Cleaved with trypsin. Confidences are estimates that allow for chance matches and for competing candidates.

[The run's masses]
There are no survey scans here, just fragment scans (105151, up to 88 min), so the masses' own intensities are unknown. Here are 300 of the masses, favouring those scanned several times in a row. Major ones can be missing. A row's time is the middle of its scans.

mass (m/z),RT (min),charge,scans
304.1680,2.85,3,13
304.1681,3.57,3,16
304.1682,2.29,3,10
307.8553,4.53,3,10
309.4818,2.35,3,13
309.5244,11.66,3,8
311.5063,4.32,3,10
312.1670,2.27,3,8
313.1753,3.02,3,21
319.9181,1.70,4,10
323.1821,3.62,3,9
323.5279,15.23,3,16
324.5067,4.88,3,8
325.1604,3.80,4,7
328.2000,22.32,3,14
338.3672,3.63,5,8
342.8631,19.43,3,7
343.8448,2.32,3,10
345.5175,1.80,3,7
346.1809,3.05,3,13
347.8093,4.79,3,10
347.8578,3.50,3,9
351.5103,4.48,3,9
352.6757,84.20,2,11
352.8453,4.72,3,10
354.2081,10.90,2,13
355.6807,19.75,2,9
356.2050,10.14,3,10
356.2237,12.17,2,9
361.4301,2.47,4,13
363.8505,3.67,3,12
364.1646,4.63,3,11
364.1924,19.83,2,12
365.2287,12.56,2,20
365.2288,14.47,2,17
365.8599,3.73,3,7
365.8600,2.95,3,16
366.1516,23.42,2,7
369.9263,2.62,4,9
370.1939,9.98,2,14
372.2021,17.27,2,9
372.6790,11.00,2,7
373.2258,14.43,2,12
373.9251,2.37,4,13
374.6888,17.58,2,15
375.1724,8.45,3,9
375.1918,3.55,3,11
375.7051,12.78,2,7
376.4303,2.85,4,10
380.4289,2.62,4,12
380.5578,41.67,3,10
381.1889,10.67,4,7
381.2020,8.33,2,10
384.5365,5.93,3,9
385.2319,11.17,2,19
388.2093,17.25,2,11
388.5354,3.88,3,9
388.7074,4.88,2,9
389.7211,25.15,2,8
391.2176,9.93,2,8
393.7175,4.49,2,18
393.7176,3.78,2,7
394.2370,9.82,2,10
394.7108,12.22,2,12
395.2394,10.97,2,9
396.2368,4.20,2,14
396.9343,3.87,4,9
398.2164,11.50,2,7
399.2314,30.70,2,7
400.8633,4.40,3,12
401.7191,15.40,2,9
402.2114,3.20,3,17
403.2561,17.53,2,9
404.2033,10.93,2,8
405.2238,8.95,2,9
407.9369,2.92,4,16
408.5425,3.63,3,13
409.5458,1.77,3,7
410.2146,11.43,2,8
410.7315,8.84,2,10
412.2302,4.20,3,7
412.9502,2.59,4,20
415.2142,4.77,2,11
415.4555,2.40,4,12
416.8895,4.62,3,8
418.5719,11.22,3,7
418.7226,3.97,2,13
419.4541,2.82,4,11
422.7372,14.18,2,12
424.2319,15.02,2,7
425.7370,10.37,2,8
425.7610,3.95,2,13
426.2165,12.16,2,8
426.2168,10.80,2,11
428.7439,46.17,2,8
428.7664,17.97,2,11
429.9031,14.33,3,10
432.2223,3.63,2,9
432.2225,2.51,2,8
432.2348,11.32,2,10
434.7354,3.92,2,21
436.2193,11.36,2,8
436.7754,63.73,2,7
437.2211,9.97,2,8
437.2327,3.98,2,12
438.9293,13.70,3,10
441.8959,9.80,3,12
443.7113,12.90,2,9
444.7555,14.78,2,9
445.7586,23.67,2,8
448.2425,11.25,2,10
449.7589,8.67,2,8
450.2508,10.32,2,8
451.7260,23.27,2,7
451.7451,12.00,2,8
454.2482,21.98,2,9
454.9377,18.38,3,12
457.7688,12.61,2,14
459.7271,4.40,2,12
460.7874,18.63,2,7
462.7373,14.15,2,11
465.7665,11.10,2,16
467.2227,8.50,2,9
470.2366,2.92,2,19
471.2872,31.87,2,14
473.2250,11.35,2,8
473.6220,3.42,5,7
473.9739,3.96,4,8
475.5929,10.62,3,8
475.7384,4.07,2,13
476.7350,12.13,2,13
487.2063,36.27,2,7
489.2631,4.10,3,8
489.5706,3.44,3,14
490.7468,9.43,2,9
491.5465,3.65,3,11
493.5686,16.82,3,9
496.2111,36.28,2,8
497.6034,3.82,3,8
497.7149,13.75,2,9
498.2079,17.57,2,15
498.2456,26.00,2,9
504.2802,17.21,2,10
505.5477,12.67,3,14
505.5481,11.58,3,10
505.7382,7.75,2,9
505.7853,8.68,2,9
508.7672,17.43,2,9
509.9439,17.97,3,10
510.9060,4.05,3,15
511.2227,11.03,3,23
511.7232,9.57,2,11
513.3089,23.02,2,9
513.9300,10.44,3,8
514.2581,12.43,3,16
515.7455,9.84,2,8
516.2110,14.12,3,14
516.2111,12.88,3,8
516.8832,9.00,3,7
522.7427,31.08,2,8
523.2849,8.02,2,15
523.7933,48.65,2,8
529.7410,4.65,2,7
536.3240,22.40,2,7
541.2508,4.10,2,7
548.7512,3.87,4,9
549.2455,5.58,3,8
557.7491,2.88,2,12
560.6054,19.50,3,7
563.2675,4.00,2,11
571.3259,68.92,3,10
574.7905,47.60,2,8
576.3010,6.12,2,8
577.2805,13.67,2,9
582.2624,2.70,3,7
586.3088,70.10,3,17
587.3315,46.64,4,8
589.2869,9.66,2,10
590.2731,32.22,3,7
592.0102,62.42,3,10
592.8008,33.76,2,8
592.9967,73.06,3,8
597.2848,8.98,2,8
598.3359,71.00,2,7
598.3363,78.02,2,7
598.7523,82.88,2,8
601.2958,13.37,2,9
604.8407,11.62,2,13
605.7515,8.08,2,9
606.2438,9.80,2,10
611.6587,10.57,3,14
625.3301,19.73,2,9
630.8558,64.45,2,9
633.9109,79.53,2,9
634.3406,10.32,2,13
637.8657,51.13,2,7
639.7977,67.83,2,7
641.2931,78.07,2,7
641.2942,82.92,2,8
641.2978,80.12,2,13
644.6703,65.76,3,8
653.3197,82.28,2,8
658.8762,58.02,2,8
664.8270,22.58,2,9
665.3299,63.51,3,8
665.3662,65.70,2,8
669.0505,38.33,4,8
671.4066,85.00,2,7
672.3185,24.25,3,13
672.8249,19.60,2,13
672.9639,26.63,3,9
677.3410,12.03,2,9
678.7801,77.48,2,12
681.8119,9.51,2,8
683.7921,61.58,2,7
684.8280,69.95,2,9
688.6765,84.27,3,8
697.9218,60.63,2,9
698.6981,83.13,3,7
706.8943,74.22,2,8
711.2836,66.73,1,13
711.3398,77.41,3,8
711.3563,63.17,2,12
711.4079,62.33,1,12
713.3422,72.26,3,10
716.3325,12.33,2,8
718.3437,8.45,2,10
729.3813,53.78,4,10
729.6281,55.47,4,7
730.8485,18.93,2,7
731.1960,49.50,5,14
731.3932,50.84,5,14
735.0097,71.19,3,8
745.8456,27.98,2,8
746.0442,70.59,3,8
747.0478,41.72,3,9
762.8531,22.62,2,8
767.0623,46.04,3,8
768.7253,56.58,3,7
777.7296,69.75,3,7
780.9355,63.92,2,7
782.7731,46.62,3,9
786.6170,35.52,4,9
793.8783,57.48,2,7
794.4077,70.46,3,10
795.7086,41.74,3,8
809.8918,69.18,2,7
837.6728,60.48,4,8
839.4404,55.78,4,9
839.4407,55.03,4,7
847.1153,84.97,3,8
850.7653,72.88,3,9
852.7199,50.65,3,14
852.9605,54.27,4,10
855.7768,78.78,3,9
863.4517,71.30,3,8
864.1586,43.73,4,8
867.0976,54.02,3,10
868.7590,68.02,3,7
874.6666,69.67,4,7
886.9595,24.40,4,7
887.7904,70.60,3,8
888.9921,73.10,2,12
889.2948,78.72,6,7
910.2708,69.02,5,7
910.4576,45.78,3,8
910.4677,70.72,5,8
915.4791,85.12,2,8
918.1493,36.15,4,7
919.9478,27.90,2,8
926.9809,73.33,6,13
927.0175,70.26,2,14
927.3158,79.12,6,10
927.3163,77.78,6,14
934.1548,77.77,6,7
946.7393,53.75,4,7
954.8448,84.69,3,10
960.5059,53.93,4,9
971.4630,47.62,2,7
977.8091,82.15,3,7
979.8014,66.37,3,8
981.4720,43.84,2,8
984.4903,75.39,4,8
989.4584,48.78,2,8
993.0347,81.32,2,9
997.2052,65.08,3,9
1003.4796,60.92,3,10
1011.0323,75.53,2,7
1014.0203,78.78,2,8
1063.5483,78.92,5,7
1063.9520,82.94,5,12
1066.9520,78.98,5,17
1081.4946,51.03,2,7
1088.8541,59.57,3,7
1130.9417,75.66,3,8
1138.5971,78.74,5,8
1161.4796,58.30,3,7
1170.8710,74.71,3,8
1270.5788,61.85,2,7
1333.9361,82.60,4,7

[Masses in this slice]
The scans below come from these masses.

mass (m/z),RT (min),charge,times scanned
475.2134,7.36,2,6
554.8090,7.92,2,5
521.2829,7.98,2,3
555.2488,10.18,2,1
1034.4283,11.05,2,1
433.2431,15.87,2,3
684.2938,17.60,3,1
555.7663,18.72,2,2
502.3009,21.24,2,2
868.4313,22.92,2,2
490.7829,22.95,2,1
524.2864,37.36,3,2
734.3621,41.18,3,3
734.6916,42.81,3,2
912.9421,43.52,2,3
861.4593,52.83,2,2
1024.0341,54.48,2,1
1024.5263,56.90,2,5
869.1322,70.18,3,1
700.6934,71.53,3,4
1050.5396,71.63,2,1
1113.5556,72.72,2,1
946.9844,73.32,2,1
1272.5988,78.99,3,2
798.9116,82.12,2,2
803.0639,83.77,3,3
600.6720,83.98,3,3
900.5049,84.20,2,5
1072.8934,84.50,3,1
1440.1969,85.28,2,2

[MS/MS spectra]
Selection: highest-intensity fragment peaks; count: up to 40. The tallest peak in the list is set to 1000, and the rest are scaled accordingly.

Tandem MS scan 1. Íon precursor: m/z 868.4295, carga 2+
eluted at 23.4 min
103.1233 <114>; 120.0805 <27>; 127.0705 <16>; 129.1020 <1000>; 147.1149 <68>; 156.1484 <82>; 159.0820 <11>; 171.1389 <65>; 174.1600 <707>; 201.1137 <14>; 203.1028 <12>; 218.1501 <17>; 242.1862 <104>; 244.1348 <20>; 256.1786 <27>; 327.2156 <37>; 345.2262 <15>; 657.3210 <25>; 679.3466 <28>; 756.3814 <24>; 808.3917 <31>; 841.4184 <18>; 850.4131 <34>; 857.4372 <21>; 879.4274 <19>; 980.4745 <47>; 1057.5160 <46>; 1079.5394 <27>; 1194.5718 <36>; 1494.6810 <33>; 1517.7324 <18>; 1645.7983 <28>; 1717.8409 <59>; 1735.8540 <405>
Match: KLNGEDVTAEFEANAK
Estimated confidence: 0.99
Matched peaks: imm F = 120.0805; y1-H2O = 129.1020; y1 = 147.1149; y2 = 218.1501; b2 = 242.1862; b6 = 657.3210; y6 = 679.3466; b7 = 756.3814; y7 = 808.3917; b8 = 857.4372; y8 = 879.4274; y9 = 980.4745; b10 = 1057.5160; y10 = 1079.5394; y11 = 1194.5718; y14 = 1494.6810; precursor = 1735.8540

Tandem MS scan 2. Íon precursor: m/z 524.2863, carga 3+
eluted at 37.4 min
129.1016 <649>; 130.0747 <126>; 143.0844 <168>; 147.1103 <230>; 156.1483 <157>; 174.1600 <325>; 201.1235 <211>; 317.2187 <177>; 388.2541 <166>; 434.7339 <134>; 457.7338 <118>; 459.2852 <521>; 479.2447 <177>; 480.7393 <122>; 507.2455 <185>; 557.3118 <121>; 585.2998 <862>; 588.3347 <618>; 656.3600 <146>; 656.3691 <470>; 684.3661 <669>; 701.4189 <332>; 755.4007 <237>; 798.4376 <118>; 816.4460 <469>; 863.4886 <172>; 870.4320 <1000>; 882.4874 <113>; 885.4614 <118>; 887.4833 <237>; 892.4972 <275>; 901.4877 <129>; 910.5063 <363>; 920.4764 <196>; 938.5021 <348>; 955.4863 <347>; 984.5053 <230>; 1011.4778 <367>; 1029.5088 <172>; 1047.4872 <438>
Match: AIRDEVADLEAAGIK
Estimated confidence: 0.99
Matched peaks: y1-H2O = 129.1016; y1 = 147.1103; y3 = 317.2187; y4 = 388.2541; b5 = 585.2998; y6 = 588.3347; a6 = 656.3691; b6 = 684.3661; y7 = 701.4189; b7 = 755.4007; y8-H2O = 798.4376; y8 = 816.4460; b8 = 870.4320; y9 = 887.4833

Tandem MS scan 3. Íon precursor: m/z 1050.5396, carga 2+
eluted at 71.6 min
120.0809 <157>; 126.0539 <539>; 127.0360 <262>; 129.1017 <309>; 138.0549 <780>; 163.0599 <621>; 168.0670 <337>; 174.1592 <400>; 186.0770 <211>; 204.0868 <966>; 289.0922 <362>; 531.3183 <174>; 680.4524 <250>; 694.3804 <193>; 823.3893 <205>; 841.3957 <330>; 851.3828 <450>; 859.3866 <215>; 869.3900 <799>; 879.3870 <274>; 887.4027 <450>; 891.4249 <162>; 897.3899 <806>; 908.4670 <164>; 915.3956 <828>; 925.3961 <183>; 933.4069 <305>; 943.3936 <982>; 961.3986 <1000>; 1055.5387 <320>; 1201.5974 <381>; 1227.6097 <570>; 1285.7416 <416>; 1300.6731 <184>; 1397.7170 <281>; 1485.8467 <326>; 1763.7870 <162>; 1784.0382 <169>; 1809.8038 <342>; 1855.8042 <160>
Match: EFLEAIGLPELVENDFHK
Estimated confidence: 0.55
Close rivals: something unlisted, 0.45
Matched peaks: imm F = 120.0809; y1-H2O = 129.1017; y10 = 1227.6097; y12 = 1397.7170

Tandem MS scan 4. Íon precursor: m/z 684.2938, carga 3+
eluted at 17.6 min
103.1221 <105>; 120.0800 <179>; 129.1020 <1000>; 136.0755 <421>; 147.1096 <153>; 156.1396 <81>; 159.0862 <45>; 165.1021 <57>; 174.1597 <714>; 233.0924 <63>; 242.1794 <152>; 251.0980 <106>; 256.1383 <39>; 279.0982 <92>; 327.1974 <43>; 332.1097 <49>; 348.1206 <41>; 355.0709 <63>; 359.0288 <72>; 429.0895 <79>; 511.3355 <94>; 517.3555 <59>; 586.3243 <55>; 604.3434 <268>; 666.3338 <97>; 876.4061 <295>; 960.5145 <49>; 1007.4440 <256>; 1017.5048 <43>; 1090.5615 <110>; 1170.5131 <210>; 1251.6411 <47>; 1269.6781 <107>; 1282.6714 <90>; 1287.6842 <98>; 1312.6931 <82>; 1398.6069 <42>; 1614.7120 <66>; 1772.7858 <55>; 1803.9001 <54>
Match: YDSATDDLYMGEEEKER
Estimated confidence: 0.90
Matched peaks: imm Y = 136.0755; a2 = 251.0980; b2 = 279.0982; TDD internal = 332.1097; b3-H2O = 348.1206; y7 = 876.4061; y8 = 1007.4440; y9 = 1170.5131; y11 = 1398.6069; y13 = 1614.7120; y15 = 1772.7858

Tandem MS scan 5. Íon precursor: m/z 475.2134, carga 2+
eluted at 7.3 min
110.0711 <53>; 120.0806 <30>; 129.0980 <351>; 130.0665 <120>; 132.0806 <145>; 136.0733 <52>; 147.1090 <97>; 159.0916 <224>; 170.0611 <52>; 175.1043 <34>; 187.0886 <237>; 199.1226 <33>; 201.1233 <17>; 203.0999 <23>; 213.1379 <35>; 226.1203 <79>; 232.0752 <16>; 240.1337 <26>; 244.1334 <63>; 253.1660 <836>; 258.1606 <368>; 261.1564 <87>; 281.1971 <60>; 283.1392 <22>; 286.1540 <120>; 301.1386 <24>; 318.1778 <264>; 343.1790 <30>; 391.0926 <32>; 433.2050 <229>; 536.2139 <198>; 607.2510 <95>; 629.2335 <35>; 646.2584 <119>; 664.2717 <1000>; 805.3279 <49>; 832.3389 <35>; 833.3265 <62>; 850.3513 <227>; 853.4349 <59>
Match: VWGACN(deam)GNK
Estimated confidence: 0.99
Matched peaks: imm W = 159.0916; GAC internal = 232.0752; a2 = 258.1606; y2 = 261.1564; b2 = 286.1540; y3 = 318.1778; b3 = 343.1790; y4 = 433.2050; y5 = 536.2139; y6 = 607.2510; y7 = 664.2717; y8-NH3 = 833.3265; y8 = 850.3513

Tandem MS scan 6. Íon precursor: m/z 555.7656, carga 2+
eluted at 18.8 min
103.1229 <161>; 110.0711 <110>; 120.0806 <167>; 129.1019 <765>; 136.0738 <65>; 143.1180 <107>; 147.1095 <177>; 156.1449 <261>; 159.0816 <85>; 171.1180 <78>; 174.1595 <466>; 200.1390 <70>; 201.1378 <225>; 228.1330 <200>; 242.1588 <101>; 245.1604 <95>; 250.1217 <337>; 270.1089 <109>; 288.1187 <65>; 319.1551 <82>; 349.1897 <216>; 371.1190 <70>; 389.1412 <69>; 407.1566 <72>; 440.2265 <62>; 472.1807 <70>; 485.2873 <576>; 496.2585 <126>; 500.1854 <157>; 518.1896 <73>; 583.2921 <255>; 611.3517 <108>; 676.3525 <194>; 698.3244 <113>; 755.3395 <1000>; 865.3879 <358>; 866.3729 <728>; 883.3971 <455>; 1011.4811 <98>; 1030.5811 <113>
Match: GGIQGDSFVCK
Estimated confidence: 0.99
Matched peaks: imm F = 120.0806; y1-H2O = 129.1019; a3 = 200.1390; b3 = 228.1330; y2 = 250.1217; y3 = 349.1897; GDSF internal = 407.1566; y4 = 496.2585; y5 = 583.2921; y7 = 755.3395; y8-H2O = 865.3879; y8-NH3 = 866.3729; y8 = 883.3971

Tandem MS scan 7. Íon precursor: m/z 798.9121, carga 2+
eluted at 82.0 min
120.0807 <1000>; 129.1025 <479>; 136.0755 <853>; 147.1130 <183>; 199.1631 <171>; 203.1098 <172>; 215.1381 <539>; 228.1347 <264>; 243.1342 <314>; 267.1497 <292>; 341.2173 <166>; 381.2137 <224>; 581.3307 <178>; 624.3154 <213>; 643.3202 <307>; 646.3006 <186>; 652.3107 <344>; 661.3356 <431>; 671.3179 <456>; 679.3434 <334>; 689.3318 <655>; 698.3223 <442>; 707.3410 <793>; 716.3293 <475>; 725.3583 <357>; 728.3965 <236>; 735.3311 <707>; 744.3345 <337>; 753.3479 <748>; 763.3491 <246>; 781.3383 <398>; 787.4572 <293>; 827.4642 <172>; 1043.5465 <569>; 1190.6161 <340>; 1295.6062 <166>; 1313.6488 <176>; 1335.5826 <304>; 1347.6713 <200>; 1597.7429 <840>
Match: ELYFSEVFSISFK with an M+1 precursor
Estimated confidence: 0.90
Matched peaks: imm F = 120.0807; y1-H2O = 129.1025; imm Y = 136.0755; y1 = 147.1130; a2 = 215.1381; b2 = 243.1342; y3 = 381.2137; y5 = 581.3307; y6 = 728.3965; y7 = 827.4642; y9 = 1043.5465; y10 = 1190.6161

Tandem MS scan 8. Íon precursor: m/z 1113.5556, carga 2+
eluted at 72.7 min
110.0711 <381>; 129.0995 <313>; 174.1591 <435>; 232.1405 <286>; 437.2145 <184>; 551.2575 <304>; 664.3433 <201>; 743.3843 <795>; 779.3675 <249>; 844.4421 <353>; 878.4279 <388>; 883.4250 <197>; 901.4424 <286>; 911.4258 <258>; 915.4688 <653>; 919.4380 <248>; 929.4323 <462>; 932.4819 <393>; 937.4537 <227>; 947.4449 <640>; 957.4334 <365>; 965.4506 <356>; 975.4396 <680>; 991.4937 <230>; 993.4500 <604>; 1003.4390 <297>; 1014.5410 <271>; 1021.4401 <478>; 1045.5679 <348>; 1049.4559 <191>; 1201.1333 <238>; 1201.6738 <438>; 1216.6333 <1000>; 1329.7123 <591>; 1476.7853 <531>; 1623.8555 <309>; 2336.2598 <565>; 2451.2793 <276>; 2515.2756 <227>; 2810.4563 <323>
Match: NTNGSQFFITTVATPWLDGR with an M+1 precursor
Estimated confidence: 0.75
Close rivals: DTNGSQFFITTVATPWLDGR, 0.15; something unlisted, 0.10
Matched peaks under the best match: y2 = 232.1405; y6 = 743.3843; y8 = 915.4688; y9 = 1014.5410; y11 = 1216.6333; y12 = 1329.7123; y13 = 1476.7853; y14 = 1623.8555

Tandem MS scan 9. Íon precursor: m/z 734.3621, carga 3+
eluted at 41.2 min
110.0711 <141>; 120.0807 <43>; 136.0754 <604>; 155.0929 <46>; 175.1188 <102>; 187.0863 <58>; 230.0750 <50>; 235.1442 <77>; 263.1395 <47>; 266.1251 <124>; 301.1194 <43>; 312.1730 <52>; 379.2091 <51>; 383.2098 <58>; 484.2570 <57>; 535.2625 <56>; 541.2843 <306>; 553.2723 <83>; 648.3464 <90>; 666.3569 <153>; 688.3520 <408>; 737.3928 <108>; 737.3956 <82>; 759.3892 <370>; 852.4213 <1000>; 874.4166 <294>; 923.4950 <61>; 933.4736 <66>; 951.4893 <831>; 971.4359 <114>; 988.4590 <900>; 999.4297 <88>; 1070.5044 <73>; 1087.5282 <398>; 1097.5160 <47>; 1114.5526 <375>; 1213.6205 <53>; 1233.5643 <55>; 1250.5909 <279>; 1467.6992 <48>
Match: HQLSSLADVYVNDAFGTAHR
Estimated confidence: 0.99
Matched peaks: imm H = 110.0711; imm F = 120.0807; imm Y = 136.0754; y1 = 175.1188; ND internal = 230.0750; VY-CO internal = 235.1442; VY internal = 263.1395; b2 = 266.1251; b3 = 379.2091; b5-H2O = 535.2625; y5 = 541.2843; b5 = 553.2723; b6-H2O = 648.3464; b6 = 666.3569; y6 = 688.3520; b7 = 737.3928; y7 = 759.3892; b8 = 852.4213; y8 = 874.4166; a9 = 923.4950; b9-H2O = 933.4736; b9 = 951.4893; y9-NH3 = 971.4359; y9 = 988.4590; y10-NH3 = 1070.5044; y10 = 1087.5282; b10-NH3 = 1097.5160; b10 = 1114.5526; b11 = 1213.6205; y11-NH3 = 1233.5643; y11 = 1250.5909

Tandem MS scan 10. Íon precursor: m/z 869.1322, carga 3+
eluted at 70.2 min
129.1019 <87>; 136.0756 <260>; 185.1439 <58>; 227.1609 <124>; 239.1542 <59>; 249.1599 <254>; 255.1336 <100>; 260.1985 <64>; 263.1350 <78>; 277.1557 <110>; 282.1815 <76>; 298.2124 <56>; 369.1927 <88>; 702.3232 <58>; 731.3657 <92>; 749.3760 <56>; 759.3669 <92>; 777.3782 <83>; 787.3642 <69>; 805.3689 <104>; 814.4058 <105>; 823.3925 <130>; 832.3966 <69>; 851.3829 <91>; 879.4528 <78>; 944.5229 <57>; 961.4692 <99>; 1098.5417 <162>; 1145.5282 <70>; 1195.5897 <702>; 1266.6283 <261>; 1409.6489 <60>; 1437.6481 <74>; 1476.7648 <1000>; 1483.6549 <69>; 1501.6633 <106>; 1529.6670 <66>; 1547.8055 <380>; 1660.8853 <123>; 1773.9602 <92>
Match: YIENQALLLAPIAPHFAEYIYR
Estimated confidence: 0.90
Matched peaks: imm Y = 136.0756; a2 = 249.1599; b2 = 277.1557; LAP internal = 282.1815; ALL internal = 298.2124; b6-NH3 = 702.3232; y6 = 814.4058; y7 = 961.4692; y8 = 1098.5417; y9 = 1195.5897; y10 = 1266.6283; y12 = 1476.7648; y13 = 1547.8055; y14 = 1660.8853; y15 = 1773.9602

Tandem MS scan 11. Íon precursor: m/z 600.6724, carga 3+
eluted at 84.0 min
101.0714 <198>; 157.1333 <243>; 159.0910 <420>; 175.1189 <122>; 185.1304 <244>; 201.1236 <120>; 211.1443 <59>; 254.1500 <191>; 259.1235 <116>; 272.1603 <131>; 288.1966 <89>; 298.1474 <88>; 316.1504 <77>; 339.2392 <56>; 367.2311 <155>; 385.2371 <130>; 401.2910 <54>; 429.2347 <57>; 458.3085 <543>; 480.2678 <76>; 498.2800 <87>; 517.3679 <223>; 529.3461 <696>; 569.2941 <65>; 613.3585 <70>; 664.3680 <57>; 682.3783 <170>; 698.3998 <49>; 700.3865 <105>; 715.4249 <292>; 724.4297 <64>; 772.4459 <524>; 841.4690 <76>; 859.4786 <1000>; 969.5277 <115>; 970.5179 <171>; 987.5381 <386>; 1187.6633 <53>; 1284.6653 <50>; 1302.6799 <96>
Match: LASIIDSLQSGWAGILR
Estimated confidence: 0.99
Matched peaks: imm Q = 101.0714; a2 = 157.1333; imm W = 159.0910; y1 = 175.1189; b2 = 185.1304; SI internal = 201.1236; b3-H2O = 254.1500; b3 = 272.1603; IDS internal = 316.1504; b4-H2O = 367.2311; y3 = 401.2910; SIID internal = 429.2347; y4 = 458.3085; y5 = 529.3461; b6 = 613.3585; b7-H2O = 682.3783; y6-NH3 = 698.3998; b7 = 700.3865; y6 = 715.4249; y7 = 772.4459; y8-H2O = 841.4690; y8 = 859.4786; y9-H2O = 969.5277; y9-NH3 = 970.5179; y9 = 987.5381; y11 = 1187.6633; y12-H2O = 1284.6653; y12 = 1302.6799

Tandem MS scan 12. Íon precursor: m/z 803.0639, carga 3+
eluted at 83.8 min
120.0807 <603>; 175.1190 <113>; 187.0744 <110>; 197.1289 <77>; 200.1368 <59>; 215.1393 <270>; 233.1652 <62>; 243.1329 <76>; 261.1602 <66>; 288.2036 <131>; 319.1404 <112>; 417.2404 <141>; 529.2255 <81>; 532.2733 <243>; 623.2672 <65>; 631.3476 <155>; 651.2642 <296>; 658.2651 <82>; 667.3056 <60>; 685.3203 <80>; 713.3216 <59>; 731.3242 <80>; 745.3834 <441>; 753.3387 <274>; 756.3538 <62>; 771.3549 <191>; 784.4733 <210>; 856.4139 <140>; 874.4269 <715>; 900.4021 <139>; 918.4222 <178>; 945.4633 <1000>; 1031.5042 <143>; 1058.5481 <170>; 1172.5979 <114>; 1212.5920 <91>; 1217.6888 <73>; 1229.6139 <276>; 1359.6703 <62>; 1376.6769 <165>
Match: EIGEDNIFLFGNLAENVDELR
Estimated confidence: 0.99
Matched peaks: imm F = 120.0807; y1 = 175.1190; a2 = 215.1393; IF-CO internal = 233.1652; b2 = 243.1329; IF internal = 261.1602; y2 = 288.2036; FGN internal = 319.1404; y4 = 532.2733; y5 = 631.3476; b6 = 658.2651; y6 = 745.3834; b7-H2O = 753.3387; b7 = 771.3549; y7-H2O = 856.4139; y7 = 874.4269; b8-H2O = 900.4021; b8 = 918.4222; y8 = 945.4633; b9 = 1031.5042; y9 = 1058.5481; y10 = 1172.5979; y11-NH3 = 1212.5920; y11 = 1229.6139; y12 = 1376.6769

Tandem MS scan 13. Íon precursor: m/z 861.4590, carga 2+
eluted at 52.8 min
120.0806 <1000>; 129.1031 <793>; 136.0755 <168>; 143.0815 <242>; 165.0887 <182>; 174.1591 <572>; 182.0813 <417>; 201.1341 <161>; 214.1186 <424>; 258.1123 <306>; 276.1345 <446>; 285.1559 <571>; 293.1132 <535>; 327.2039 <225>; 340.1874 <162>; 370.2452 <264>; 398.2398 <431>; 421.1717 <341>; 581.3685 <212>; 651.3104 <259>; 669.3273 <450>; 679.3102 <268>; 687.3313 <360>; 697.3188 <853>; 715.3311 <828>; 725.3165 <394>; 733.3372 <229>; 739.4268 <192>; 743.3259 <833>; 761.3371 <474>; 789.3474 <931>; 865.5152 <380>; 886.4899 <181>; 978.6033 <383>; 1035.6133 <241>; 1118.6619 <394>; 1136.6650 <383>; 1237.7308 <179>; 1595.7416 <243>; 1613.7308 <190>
Match: AAAALKPELLGTFQEY
Estimated confidence: 0.99
Matched peaks: imm F = 120.0806; imm Y = 136.0755; b2 = 143.0815; y1 = 182.0813; b3 = 214.1186; b4 = 285.1559; y2-H2O = 293.1132; AAAL internal = 327.2039; PEL internal = 340.1874; a5 = 370.2452; b5 = 398.2398; y3-H2O = 421.1717; b9 = 865.5152; b10 = 978.6033; b11 = 1035.6133; b12-H2O = 1118.6619; b12 = 1136.6650

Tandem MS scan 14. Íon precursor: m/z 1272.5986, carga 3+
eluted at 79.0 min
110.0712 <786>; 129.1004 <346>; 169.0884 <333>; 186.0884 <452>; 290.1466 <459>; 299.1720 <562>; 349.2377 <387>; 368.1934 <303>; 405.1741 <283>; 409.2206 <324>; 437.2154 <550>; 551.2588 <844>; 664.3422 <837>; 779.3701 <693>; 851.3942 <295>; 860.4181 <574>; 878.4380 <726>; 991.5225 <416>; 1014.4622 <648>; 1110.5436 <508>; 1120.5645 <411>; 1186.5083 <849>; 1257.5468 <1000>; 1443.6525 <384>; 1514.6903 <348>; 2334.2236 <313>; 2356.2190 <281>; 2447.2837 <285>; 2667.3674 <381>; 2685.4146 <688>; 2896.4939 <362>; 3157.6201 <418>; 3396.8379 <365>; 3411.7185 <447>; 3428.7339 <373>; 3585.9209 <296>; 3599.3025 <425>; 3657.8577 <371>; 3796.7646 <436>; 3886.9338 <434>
Match: QGISLTNYWSLTHPSEPNYLASVAGDYFALDDDR
Estimated confidence: 0.90
Matched peaks: imm H = 110.0712; b2 = 186.0884; y2 = 290.1466; b3 = 299.1720; b4-H2O = 368.1934; y3 = 405.1741; y7 = 851.3942; b8-NH3 = 860.4181; y8 = 1014.4622; y10 = 1186.5083; y11 = 1257.5468; y13 = 1443.6525; y14 = 1514.6903

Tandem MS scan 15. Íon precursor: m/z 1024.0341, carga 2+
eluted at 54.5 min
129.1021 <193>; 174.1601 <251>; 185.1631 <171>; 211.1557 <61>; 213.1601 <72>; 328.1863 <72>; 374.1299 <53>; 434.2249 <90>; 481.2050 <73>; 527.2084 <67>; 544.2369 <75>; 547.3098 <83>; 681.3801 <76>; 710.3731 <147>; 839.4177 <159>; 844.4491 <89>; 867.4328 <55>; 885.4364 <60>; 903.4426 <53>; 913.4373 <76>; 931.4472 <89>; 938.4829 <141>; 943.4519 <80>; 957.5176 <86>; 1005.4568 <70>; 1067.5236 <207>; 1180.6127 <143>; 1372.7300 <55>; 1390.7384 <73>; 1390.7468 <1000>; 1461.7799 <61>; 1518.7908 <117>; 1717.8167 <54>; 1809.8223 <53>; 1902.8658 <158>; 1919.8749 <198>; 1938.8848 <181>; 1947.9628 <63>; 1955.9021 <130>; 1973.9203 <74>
Match: VIDSNGAPLIEVEYLGETK
Estimated confidence: 0.99
Matched peaks: y1-H2O = 129.1021; a2 = 185.1631; b2 = 213.1601; b3 = 328.1863; DSNG internal = 374.1299; y4 = 434.2249; y5 = 547.3098; PLIEVE internal = 681.3801; y6 = 710.3731; y7 = 839.4177; y8 = 938.4829; y9 = 1067.5236; y10 = 1180.6127; y12-H2O = 1372.7300; y12 = 1390.7468; y13 = 1461.7799; y14 = 1518.7908

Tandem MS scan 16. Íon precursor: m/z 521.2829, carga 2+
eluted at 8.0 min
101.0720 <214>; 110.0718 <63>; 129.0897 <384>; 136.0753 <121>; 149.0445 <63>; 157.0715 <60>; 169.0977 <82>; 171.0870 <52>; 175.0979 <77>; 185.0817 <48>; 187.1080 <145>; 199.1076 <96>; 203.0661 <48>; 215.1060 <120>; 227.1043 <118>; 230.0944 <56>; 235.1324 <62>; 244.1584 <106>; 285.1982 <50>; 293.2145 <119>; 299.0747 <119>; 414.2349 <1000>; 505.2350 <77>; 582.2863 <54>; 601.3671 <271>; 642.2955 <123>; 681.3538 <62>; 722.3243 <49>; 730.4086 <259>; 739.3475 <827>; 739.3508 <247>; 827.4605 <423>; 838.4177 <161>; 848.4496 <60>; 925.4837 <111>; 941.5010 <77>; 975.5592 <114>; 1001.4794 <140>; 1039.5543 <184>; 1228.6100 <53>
Match: KYNIDLM(ox)K with an M+1 precursor
Estimated confidence: 0.25
Close rivals: something unlisted, 0.75
Matched peaks: imm Y = 136.0753; y4-NH3 = 505.2350; y7-CH4SO = 848.4496

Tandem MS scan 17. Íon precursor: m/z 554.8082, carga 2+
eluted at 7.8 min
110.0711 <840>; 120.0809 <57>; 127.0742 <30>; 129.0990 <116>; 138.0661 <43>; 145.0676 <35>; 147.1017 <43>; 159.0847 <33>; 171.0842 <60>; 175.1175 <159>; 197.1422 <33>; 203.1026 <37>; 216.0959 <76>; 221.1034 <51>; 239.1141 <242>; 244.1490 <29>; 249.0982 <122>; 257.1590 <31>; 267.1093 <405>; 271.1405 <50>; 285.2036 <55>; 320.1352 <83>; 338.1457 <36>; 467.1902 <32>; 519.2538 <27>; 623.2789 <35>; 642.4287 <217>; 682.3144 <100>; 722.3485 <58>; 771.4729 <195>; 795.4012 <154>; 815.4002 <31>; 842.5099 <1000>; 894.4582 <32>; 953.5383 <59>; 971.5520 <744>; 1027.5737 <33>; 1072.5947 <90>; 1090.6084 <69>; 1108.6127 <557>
Match: HEAEGVVIVR
Estimated confidence: 0.99
Matched peaks: imm H = 110.0711; y1 = 175.1175; a2 = 239.1141; b2-H2O = 249.0982; y2-NH3 = 257.1590; b2 = 267.1093; b3-H2O = 320.1352; b3 = 338.1457; b4 = 467.1902; b6 = 623.2789; y6 = 642.4287; b7 = 722.3485; y7 = 771.4729; y8 = 842.5099; y9-H2O = 953.5383; y9 = 971.5520; precursor = 1108.6127

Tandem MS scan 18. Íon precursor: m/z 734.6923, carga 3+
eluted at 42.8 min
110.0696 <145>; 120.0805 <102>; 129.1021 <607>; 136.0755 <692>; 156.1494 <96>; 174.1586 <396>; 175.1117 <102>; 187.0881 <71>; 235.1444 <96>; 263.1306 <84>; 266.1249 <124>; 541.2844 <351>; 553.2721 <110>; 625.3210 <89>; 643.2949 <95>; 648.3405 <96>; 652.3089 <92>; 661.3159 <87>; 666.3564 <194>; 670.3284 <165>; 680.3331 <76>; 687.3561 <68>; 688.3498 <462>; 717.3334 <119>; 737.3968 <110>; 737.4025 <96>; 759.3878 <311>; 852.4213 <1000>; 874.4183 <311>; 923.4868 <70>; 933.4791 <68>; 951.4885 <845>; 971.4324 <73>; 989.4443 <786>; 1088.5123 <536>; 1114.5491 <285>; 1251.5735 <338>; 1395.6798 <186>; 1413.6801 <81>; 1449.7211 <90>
Compared with scan 9, the neutral mass is about 0.99 Da heavier. Shared peaks include scan 9's b7, b8, b9, b10, y5, y6, y7 and y8. Shifted by that mass: that scan's y9 to 989.4443, y10 to 1088.5123, y11 to 1251.5735.
Match: HQLSSLADVYVN(deam)DAFGTAHR
Estimated confidence: 0.99
Matched peaks: imm H = 110.0696; imm F = 120.0805; imm Y = 136.0755; b2 = 266.1249; y5 = 541.2844; b5 = 553.2721; b6-H2O = 648.3405; b6 = 666.3564; y6 = 688.3498; b7 = 737.3968; y7 = 759.3878; b8 = 852.4213; y8 = 874.4183; b9-H2O = 933.4791; b9 = 951.4885; y9-H2O = 971.4324; y9 = 989.4443; y10 = 1088.5123; b10 = 1114.5491; y11 = 1251.5735

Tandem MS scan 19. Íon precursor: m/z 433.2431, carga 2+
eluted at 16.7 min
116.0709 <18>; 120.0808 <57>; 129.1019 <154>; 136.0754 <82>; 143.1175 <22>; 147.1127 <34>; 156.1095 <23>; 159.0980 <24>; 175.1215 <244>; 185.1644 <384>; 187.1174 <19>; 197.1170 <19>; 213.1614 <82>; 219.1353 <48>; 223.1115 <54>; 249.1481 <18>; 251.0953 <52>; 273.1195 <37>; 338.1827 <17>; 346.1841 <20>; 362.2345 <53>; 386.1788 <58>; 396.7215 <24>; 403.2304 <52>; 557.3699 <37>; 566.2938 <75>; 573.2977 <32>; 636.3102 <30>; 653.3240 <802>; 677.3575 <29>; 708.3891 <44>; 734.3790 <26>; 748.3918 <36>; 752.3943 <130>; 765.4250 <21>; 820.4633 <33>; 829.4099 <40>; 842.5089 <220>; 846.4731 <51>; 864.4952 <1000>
Match: LVSYLDR
Estimated confidence: 0.99
Matched peaks: imm Y = 136.0754; y1 = 175.1215; a2 = 185.1644; b2 = 213.1614; y2-NH3 = 273.1195; y3 = 403.2304; y4 = 566.2938; y5 = 653.3240; y6-H2O = 734.3790; y6 = 752.3943

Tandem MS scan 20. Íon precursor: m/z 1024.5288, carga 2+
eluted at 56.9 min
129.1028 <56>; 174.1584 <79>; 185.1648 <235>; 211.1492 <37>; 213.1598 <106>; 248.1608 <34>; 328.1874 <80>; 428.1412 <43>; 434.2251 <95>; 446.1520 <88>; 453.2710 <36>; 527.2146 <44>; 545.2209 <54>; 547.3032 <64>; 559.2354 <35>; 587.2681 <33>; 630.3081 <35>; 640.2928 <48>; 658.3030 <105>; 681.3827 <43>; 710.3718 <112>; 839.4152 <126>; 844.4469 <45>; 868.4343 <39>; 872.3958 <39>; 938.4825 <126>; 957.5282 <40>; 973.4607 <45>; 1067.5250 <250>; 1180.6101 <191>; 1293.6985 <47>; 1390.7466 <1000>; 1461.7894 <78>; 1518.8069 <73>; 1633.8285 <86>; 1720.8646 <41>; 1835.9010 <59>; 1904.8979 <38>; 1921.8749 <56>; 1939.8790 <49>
Compared with scan 15, the neutral mass is about 0.99 Da heavier. Shared peaks include scan 15's y6, y7, y8, y9, y10, y12, y13 and y14.
Match: VIDSN(deam)GAPLIEVEYLGETK
Estimated confidence: 0.99
Matched peaks: y1-H2O = 129.1028; a2 = 185.1648; b2 = 213.1598; y2 = 248.1608; b3 = 328.1874; y4 = 434.2251; PLIE internal = 453.2710; y5 = 547.3032; b6 = 587.2681; a7 = 630.3081; b7-H2O = 640.2928; b7 = 658.3030; PLIEVE internal = 681.3827; y6 = 710.3718; y7 = 839.4152; b9 = 868.4343; y8 = 938.4825; y9 = 1067.5250; y10 = 1180.6101; y11 = 1293.6985; y12 = 1390.7466; y13 = 1461.7894; y14 = 1518.8069; y15 = 1633.8285; y16 = 1720.8646; y17 = 1835.9010

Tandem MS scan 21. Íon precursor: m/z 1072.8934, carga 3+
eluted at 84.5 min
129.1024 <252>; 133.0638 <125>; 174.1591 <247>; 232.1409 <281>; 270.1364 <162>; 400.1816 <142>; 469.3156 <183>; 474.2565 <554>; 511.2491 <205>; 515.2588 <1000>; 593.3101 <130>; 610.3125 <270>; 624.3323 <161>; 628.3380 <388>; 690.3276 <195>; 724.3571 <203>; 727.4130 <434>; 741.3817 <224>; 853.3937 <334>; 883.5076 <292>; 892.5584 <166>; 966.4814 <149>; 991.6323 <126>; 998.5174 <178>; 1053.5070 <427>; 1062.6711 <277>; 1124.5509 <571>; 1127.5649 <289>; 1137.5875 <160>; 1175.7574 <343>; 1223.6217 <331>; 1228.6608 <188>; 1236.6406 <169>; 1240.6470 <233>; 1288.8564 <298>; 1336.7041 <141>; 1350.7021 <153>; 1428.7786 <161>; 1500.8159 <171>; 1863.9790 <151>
Match: DGNLVEVPSNEVVPGDILQLEDGVVIPADGR with an M+1 precursor
Estimated confidence: 0.85
Close rivals: something unlisted, 0.15
Matched peaks: y2 = 232.1409; b4 = 400.1816; y5 = 515.2588; PGDILQ internal = 624.3323; y6 = 628.3380; y7 = 727.4130; y9 = 883.5076; y10 = 998.5174; y11 = 1127.5649; y12-NH3 = 1223.6217; y24-NH3 2+ = 1236.6406; y12 = 1240.6470; y13-H2O = 1350.7021; y18 = 1863.9790

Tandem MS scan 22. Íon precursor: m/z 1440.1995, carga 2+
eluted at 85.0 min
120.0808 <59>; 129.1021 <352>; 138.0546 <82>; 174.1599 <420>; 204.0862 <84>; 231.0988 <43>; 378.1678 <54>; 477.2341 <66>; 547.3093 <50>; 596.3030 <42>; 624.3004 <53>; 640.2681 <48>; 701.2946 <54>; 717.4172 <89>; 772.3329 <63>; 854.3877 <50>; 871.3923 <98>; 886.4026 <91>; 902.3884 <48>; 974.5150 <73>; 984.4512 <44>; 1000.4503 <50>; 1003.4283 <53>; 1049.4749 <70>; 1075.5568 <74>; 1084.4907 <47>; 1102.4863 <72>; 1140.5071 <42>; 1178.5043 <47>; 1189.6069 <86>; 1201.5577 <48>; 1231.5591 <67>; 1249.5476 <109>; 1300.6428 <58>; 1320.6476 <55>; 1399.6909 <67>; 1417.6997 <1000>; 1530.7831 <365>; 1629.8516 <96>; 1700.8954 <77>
Match: FVTEFFDYEAVLPMNTGAEAVESALK with an M+1 precursor
Estimated confidence: 0.99
Matched peaks: imm F = 120.0808; y1-H2O = 129.1021; TE internal = 231.0988; TEF internal = 378.1678; b4 = 477.2341; y5 = 547.3093; b5 = 624.3004; y7 = 717.4172; b7 = 886.4026; y10 = 974.5150; y11 = 1075.5568; b9 = 1178.5043; y12 = 1189.6069; b10 = 1249.5476; y13 = 1320.6476; y14-H2O = 1399.6909; y14 = 1417.6997; y15 = 1530.7831; y16 = 1629.8516; y17 = 1700.8954

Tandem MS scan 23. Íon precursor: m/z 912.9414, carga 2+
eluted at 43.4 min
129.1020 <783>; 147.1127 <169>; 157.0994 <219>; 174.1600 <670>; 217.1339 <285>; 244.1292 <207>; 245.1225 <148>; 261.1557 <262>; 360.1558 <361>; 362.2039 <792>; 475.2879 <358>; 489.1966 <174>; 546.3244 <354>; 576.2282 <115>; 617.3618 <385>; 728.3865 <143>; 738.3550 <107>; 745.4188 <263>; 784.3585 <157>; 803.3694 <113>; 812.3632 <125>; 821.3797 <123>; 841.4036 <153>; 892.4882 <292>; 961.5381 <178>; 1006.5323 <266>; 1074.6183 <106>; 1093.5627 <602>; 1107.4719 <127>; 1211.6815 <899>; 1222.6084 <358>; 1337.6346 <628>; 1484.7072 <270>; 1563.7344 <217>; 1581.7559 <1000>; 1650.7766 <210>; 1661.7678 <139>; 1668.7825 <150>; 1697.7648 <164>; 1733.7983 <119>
Match: VGSPFDESNFQAAITNK
Estimated confidence: 0.99
Matched peaks: a2 = 129.1020; y1 = 147.1127; b2 = 157.0994; b3 = 244.1292; y2 = 261.1557; PFD internal = 360.1558; y3 = 362.2039; y4 = 475.2879; PFDE internal = 489.1966; y5 = 546.3244; PFDES internal = 576.2282; y6 = 617.3618; y7 = 745.4188; y8 = 892.4882; y9 = 1006.5323; y10 = 1093.5627; y11 = 1222.6084; y12 = 1337.6346; y13 = 1484.7072; y14-H2O = 1563.7344; y14 = 1581.7559; y15-H2O = 1650.7766; y15 = 1668.7825

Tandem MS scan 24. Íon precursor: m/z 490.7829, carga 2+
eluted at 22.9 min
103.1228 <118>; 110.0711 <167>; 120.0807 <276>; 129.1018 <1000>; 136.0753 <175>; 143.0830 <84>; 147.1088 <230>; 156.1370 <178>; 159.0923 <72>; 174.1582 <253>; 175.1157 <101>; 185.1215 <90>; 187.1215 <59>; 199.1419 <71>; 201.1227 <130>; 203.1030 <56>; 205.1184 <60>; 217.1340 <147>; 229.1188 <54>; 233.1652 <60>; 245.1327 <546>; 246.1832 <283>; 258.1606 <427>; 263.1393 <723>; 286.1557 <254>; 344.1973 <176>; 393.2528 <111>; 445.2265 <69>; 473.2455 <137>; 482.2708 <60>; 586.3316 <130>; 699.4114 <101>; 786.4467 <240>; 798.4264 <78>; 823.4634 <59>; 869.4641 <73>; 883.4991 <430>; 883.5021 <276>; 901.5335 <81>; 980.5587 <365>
Match: PPSLLNPSR
Estimated confidence: 0.90
Matched peaks: y1 = 175.1157; y4 = 473.2455; precursor-NH3 2+ = 482.2708; y5 = 586.3316; y6 = 699.4114; y7 = 786.4467; y8 = 883.4991

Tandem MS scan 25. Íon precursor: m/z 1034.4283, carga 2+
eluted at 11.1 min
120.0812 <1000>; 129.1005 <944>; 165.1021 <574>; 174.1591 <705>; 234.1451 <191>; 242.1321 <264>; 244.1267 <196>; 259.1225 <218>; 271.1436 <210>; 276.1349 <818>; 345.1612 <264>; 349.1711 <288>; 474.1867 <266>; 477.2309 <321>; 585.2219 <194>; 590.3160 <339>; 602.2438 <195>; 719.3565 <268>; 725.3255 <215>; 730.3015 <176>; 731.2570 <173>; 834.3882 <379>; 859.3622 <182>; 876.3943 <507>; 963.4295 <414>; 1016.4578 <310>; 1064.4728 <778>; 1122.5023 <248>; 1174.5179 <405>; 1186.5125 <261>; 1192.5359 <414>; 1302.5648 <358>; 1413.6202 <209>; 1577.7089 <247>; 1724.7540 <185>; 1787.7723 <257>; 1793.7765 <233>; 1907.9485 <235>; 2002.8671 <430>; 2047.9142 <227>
Match: YDSATDDLYM(ox)GEEEKER with an M+1 precursor
Estimated confidence: 0.50
Close rivals: something unlisted, 0.50
Matched peaks: y7-NH3 = 859.3622; y7 = 876.3943; y9-CH4SO = 1122.5023; y9 = 1186.5125; y15-CH4SO = 1724.7540

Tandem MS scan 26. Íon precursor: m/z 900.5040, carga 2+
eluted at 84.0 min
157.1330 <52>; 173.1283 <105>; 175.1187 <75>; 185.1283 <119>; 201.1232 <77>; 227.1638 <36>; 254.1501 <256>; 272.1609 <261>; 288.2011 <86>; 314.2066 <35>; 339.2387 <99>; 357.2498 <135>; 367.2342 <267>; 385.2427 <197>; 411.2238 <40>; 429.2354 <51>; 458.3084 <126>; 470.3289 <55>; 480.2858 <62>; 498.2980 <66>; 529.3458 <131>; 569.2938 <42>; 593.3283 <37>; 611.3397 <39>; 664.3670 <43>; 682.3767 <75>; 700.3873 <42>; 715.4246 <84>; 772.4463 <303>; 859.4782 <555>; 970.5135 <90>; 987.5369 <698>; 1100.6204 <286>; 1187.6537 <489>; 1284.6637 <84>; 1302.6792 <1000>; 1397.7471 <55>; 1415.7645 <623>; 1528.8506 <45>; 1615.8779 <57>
Same neutral mass as scan 11, at another charge and at about the same time. The peaks in common include that scan's y4, y5, y6, y7, y8, y9, y11 and y12.
Match: LASIIDSLQSGWAGILR
Estimated confidence: 0.99
Matched peaks: a2 = 157.1330; SI-CO internal = 173.1283; y1 = 175.1187; b2 = 185.1283; SI internal = 201.1232; b3-H2O = 254.1501; b3 = 272.1609; y2 = 288.2011; SII internal = 314.2066; a4 = 357.2498; b4-H2O = 367.2342; b4 = 385.2427; SIID internal = 429.2354; y4 = 458.3084; y5 = 529.3458; b7-H2O = 682.3767; b7 = 700.3873; y6 = 715.4246; y7 = 772.4463; y8 = 859.4782; y9-NH3 = 970.5135; y9 = 987.5369; y10 = 1100.6204; y11 = 1187.6537; y12-H2O = 1284.6637; y12 = 1302.6792; y13-H2O = 1397.7471; y13 = 1415.7645; y14 = 1528.8506; y15 = 1615.8779

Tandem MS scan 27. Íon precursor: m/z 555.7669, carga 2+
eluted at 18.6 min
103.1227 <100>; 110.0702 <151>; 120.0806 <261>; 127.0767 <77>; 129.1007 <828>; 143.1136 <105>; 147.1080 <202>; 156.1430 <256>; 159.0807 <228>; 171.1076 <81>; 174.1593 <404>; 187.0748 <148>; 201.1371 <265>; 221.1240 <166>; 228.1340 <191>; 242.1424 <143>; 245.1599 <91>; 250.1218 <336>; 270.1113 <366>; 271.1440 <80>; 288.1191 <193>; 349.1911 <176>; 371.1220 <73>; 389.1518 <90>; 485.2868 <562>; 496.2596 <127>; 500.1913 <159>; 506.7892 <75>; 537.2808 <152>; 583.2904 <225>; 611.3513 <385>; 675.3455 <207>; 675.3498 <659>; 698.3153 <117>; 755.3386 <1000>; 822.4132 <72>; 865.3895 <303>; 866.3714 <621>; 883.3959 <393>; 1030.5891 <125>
The same precursor as scan 6 and at about the same time. Shared peaks include that scan's b3, y2, y3, y4, y5, y7 and y8.
Match: GGIQGDSFVCK
Estimated confidence: 0.99
Matched peaks: imm F = 120.0806; y1-H2O = 129.1007; b3 = 228.1340; y2 = 250.1218; y3 = 349.1911; y4 = 496.2596; y5 = 583.2904; y6 = 698.3153; y7 = 755.3386; y8-H2O = 865.3895; y8-NH3 = 866.3714; y8 = 883.3959

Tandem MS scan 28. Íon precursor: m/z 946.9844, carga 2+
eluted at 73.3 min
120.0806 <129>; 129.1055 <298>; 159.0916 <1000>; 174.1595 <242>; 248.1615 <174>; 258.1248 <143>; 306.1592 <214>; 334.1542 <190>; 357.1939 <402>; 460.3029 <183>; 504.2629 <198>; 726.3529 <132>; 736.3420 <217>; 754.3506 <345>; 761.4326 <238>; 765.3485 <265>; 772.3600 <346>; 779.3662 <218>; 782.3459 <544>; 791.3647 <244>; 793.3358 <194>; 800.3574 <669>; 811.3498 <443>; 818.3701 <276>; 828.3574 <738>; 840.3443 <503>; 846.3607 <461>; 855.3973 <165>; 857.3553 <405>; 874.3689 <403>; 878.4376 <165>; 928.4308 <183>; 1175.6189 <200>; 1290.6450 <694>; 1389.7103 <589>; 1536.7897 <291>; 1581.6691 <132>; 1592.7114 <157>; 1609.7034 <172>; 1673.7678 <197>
Match: VAWFVDDDALSDVLVTK
Estimated confidence: 0.90
Matched peaks: imm F = 120.0806; imm W = 159.0916; y2 = 248.1615; b3 = 357.1939; b4 = 504.2629; y11 = 1175.6189; y12 = 1290.6450; y13 = 1389.7103; y14 = 1536.7897

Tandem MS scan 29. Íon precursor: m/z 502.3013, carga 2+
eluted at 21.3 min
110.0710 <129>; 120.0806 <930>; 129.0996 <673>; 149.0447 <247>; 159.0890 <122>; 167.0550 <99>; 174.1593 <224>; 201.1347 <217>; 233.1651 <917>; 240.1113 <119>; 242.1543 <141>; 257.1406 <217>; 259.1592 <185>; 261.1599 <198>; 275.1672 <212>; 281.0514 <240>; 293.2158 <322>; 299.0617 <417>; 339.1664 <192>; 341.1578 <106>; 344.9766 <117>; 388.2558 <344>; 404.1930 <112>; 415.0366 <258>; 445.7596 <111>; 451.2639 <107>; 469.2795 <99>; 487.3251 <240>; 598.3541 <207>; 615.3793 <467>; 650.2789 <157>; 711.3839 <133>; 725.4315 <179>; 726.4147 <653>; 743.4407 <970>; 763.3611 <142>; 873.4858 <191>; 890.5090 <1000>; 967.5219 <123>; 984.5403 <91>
Match: IFQQVLQK
Estimated confidence: 0.99
Matched peaks: imm F = 120.0806; a2 = 233.1651; b2 = 261.1599; y2 = 275.1672; y3 = 388.2558; FQQ internal = 404.1930; y7 2+ = 445.7596; QQVL internal = 469.2795; y4 = 487.3251; y5-NH3 = 598.3541; y5 = 615.3793; y6-NH3 = 726.4147; y6 = 743.4407; y7-NH3 = 873.4858; y7 = 890.5090

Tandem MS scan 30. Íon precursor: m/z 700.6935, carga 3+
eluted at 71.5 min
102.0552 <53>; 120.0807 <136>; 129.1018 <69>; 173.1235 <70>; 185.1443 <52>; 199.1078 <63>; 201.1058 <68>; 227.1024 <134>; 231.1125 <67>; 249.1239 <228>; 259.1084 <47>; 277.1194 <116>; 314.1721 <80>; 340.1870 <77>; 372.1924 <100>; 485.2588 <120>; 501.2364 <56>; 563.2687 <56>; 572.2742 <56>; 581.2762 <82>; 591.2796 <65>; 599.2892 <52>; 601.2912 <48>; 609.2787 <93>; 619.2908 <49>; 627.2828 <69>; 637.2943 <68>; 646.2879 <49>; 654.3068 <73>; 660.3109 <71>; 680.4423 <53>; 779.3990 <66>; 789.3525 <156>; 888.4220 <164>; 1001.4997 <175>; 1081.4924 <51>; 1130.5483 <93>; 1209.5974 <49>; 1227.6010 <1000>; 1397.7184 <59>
Match: EFLEAIGLPELVENDFHK
Estimated confidence: 0.90
Matched peaks: a1 = 102.0552; imm F = 120.0807; y1-H2O = 129.1018; PE-CO internal = 199.1078; PE internal = 227.1024; a2 = 249.1239; b2-H2O = 259.1084; b2 = 277.1194; LEA internal = 314.1721; LPE internal = 340.1870; b3-H2O = 372.1924; b4-H2O = 501.2364; b5-H2O = 572.2742; y5 = 660.3109; y6 = 789.3525; y7 = 888.4220; y8 = 1001.4997; y9 = 1130.5483; y10-H2O = 1209.5974; y10 = 1227.6010; y12 = 1397.7184

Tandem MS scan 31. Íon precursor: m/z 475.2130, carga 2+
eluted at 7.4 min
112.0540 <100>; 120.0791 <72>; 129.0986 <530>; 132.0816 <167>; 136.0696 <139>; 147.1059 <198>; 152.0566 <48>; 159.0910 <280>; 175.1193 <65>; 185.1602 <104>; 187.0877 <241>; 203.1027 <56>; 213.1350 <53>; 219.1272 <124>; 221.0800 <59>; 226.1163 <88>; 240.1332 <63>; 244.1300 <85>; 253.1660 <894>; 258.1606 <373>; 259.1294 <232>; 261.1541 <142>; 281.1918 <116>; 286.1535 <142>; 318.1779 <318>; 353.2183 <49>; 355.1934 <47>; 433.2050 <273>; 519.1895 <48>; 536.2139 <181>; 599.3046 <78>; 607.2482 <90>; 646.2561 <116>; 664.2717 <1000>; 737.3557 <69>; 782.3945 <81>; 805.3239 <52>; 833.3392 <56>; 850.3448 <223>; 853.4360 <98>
The same precursor as scan 5 and at about the same time. Shared peaks include scan 5's b2, y2, y3, y4, y5, y6, y7 and y8.
Match: VWGACN(deam)GNK
Estimated confidence: 0.98
Matched peaks: imm W = 159.0910; y2-NH3 = 244.1300; a2 = 258.1606; y2 = 261.1541; b2 = 286.1535; y3 = 318.1779; y4 = 433.2050; y5-NH3 = 519.1895; y5 = 536.2139; y6 = 607.2482; y7 = 664.2717; y8-NH3 = 833.3392; y8 = 850.3448

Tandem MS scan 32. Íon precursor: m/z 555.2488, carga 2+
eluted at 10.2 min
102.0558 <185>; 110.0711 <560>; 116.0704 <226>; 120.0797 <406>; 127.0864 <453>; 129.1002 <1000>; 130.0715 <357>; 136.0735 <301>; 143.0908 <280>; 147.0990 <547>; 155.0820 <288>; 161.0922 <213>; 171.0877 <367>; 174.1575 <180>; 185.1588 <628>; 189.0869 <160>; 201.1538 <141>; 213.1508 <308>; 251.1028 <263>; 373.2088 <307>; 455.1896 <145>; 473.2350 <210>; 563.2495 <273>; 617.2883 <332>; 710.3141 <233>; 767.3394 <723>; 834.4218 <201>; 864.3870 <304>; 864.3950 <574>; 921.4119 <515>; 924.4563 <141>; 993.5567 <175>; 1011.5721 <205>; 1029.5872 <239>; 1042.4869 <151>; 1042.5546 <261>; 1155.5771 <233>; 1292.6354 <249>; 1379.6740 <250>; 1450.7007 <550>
Match: STGPGFSCPEK
Estimated confidence: 0.99
Matched peaks: imm E = 102.0558; imm F = 120.0797; a2 = 161.0922; b2 = 189.0869; y3 = 373.2088; y5 = 563.2495; y6 = 710.3141; y7 = 767.3394; y8 = 864.3950; y9 = 921.4119

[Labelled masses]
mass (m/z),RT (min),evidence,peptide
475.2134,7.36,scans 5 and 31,VWGACN(deam)GNK
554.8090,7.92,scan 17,HEAEGVVIVR
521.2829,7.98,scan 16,KYNIDLM(ox)K with an M+1 precursor (only a guess)
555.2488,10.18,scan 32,STGPGFSCPEK
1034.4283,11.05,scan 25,YDSATDDLYM(ox)GEEEKER with an M+1 precursor (uncertain)
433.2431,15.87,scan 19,LVSYLDR
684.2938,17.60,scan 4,YDSATDDLYMGEEEKER
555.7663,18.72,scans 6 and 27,GGIQGDSFVCK
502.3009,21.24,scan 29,IFQQVLQK
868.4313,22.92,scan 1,KLNGEDVTAEFEANAK
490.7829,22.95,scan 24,PPSLLNPSR
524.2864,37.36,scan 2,AIRDEVADLEAAGIK
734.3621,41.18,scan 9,HQLSSLADVYVNDAFGTAHR
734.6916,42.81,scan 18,HQLSSLADVYVN(deam)DAFGTAHR
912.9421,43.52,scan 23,VGSPFDESNFQAAITNK
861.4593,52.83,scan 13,AAAALKPELLGTFQEY
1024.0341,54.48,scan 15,VIDSNGAPLIEVEYLGETK
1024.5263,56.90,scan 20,VIDSN(deam)GAPLIEVEYLGETK
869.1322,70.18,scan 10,YIENQALLLAPIAPHFAEYIYR
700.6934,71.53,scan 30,EFLEAIGLPELVENDFHK
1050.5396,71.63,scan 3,EFLEAIGLPELVENDFHK (uncertain)
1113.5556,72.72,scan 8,NTNGSQFFITTVATPWLDGR with an M+1 precursor (uncertain)
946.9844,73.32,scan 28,VAWFVDDDALSDVLVTK
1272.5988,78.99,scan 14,QGISLTNYWSLTHPSEPNYLASVAGDYFALDDDR
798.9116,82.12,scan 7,ELYFSEVFSISFK with an M+1 precursor
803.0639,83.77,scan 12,EIGEDNIFLFGNLAENVDELR
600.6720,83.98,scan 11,LASIIDSLQSGWAGILR
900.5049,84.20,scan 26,LASIIDSLQSGWAGILR
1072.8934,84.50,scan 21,DGNLVEVPSNEVVPGDILQLEDGVVIPADGR with an M+1 precursor
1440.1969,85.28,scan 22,FVTEFFDYEAVLPMNTGAEAVESALK with an M+1 precursor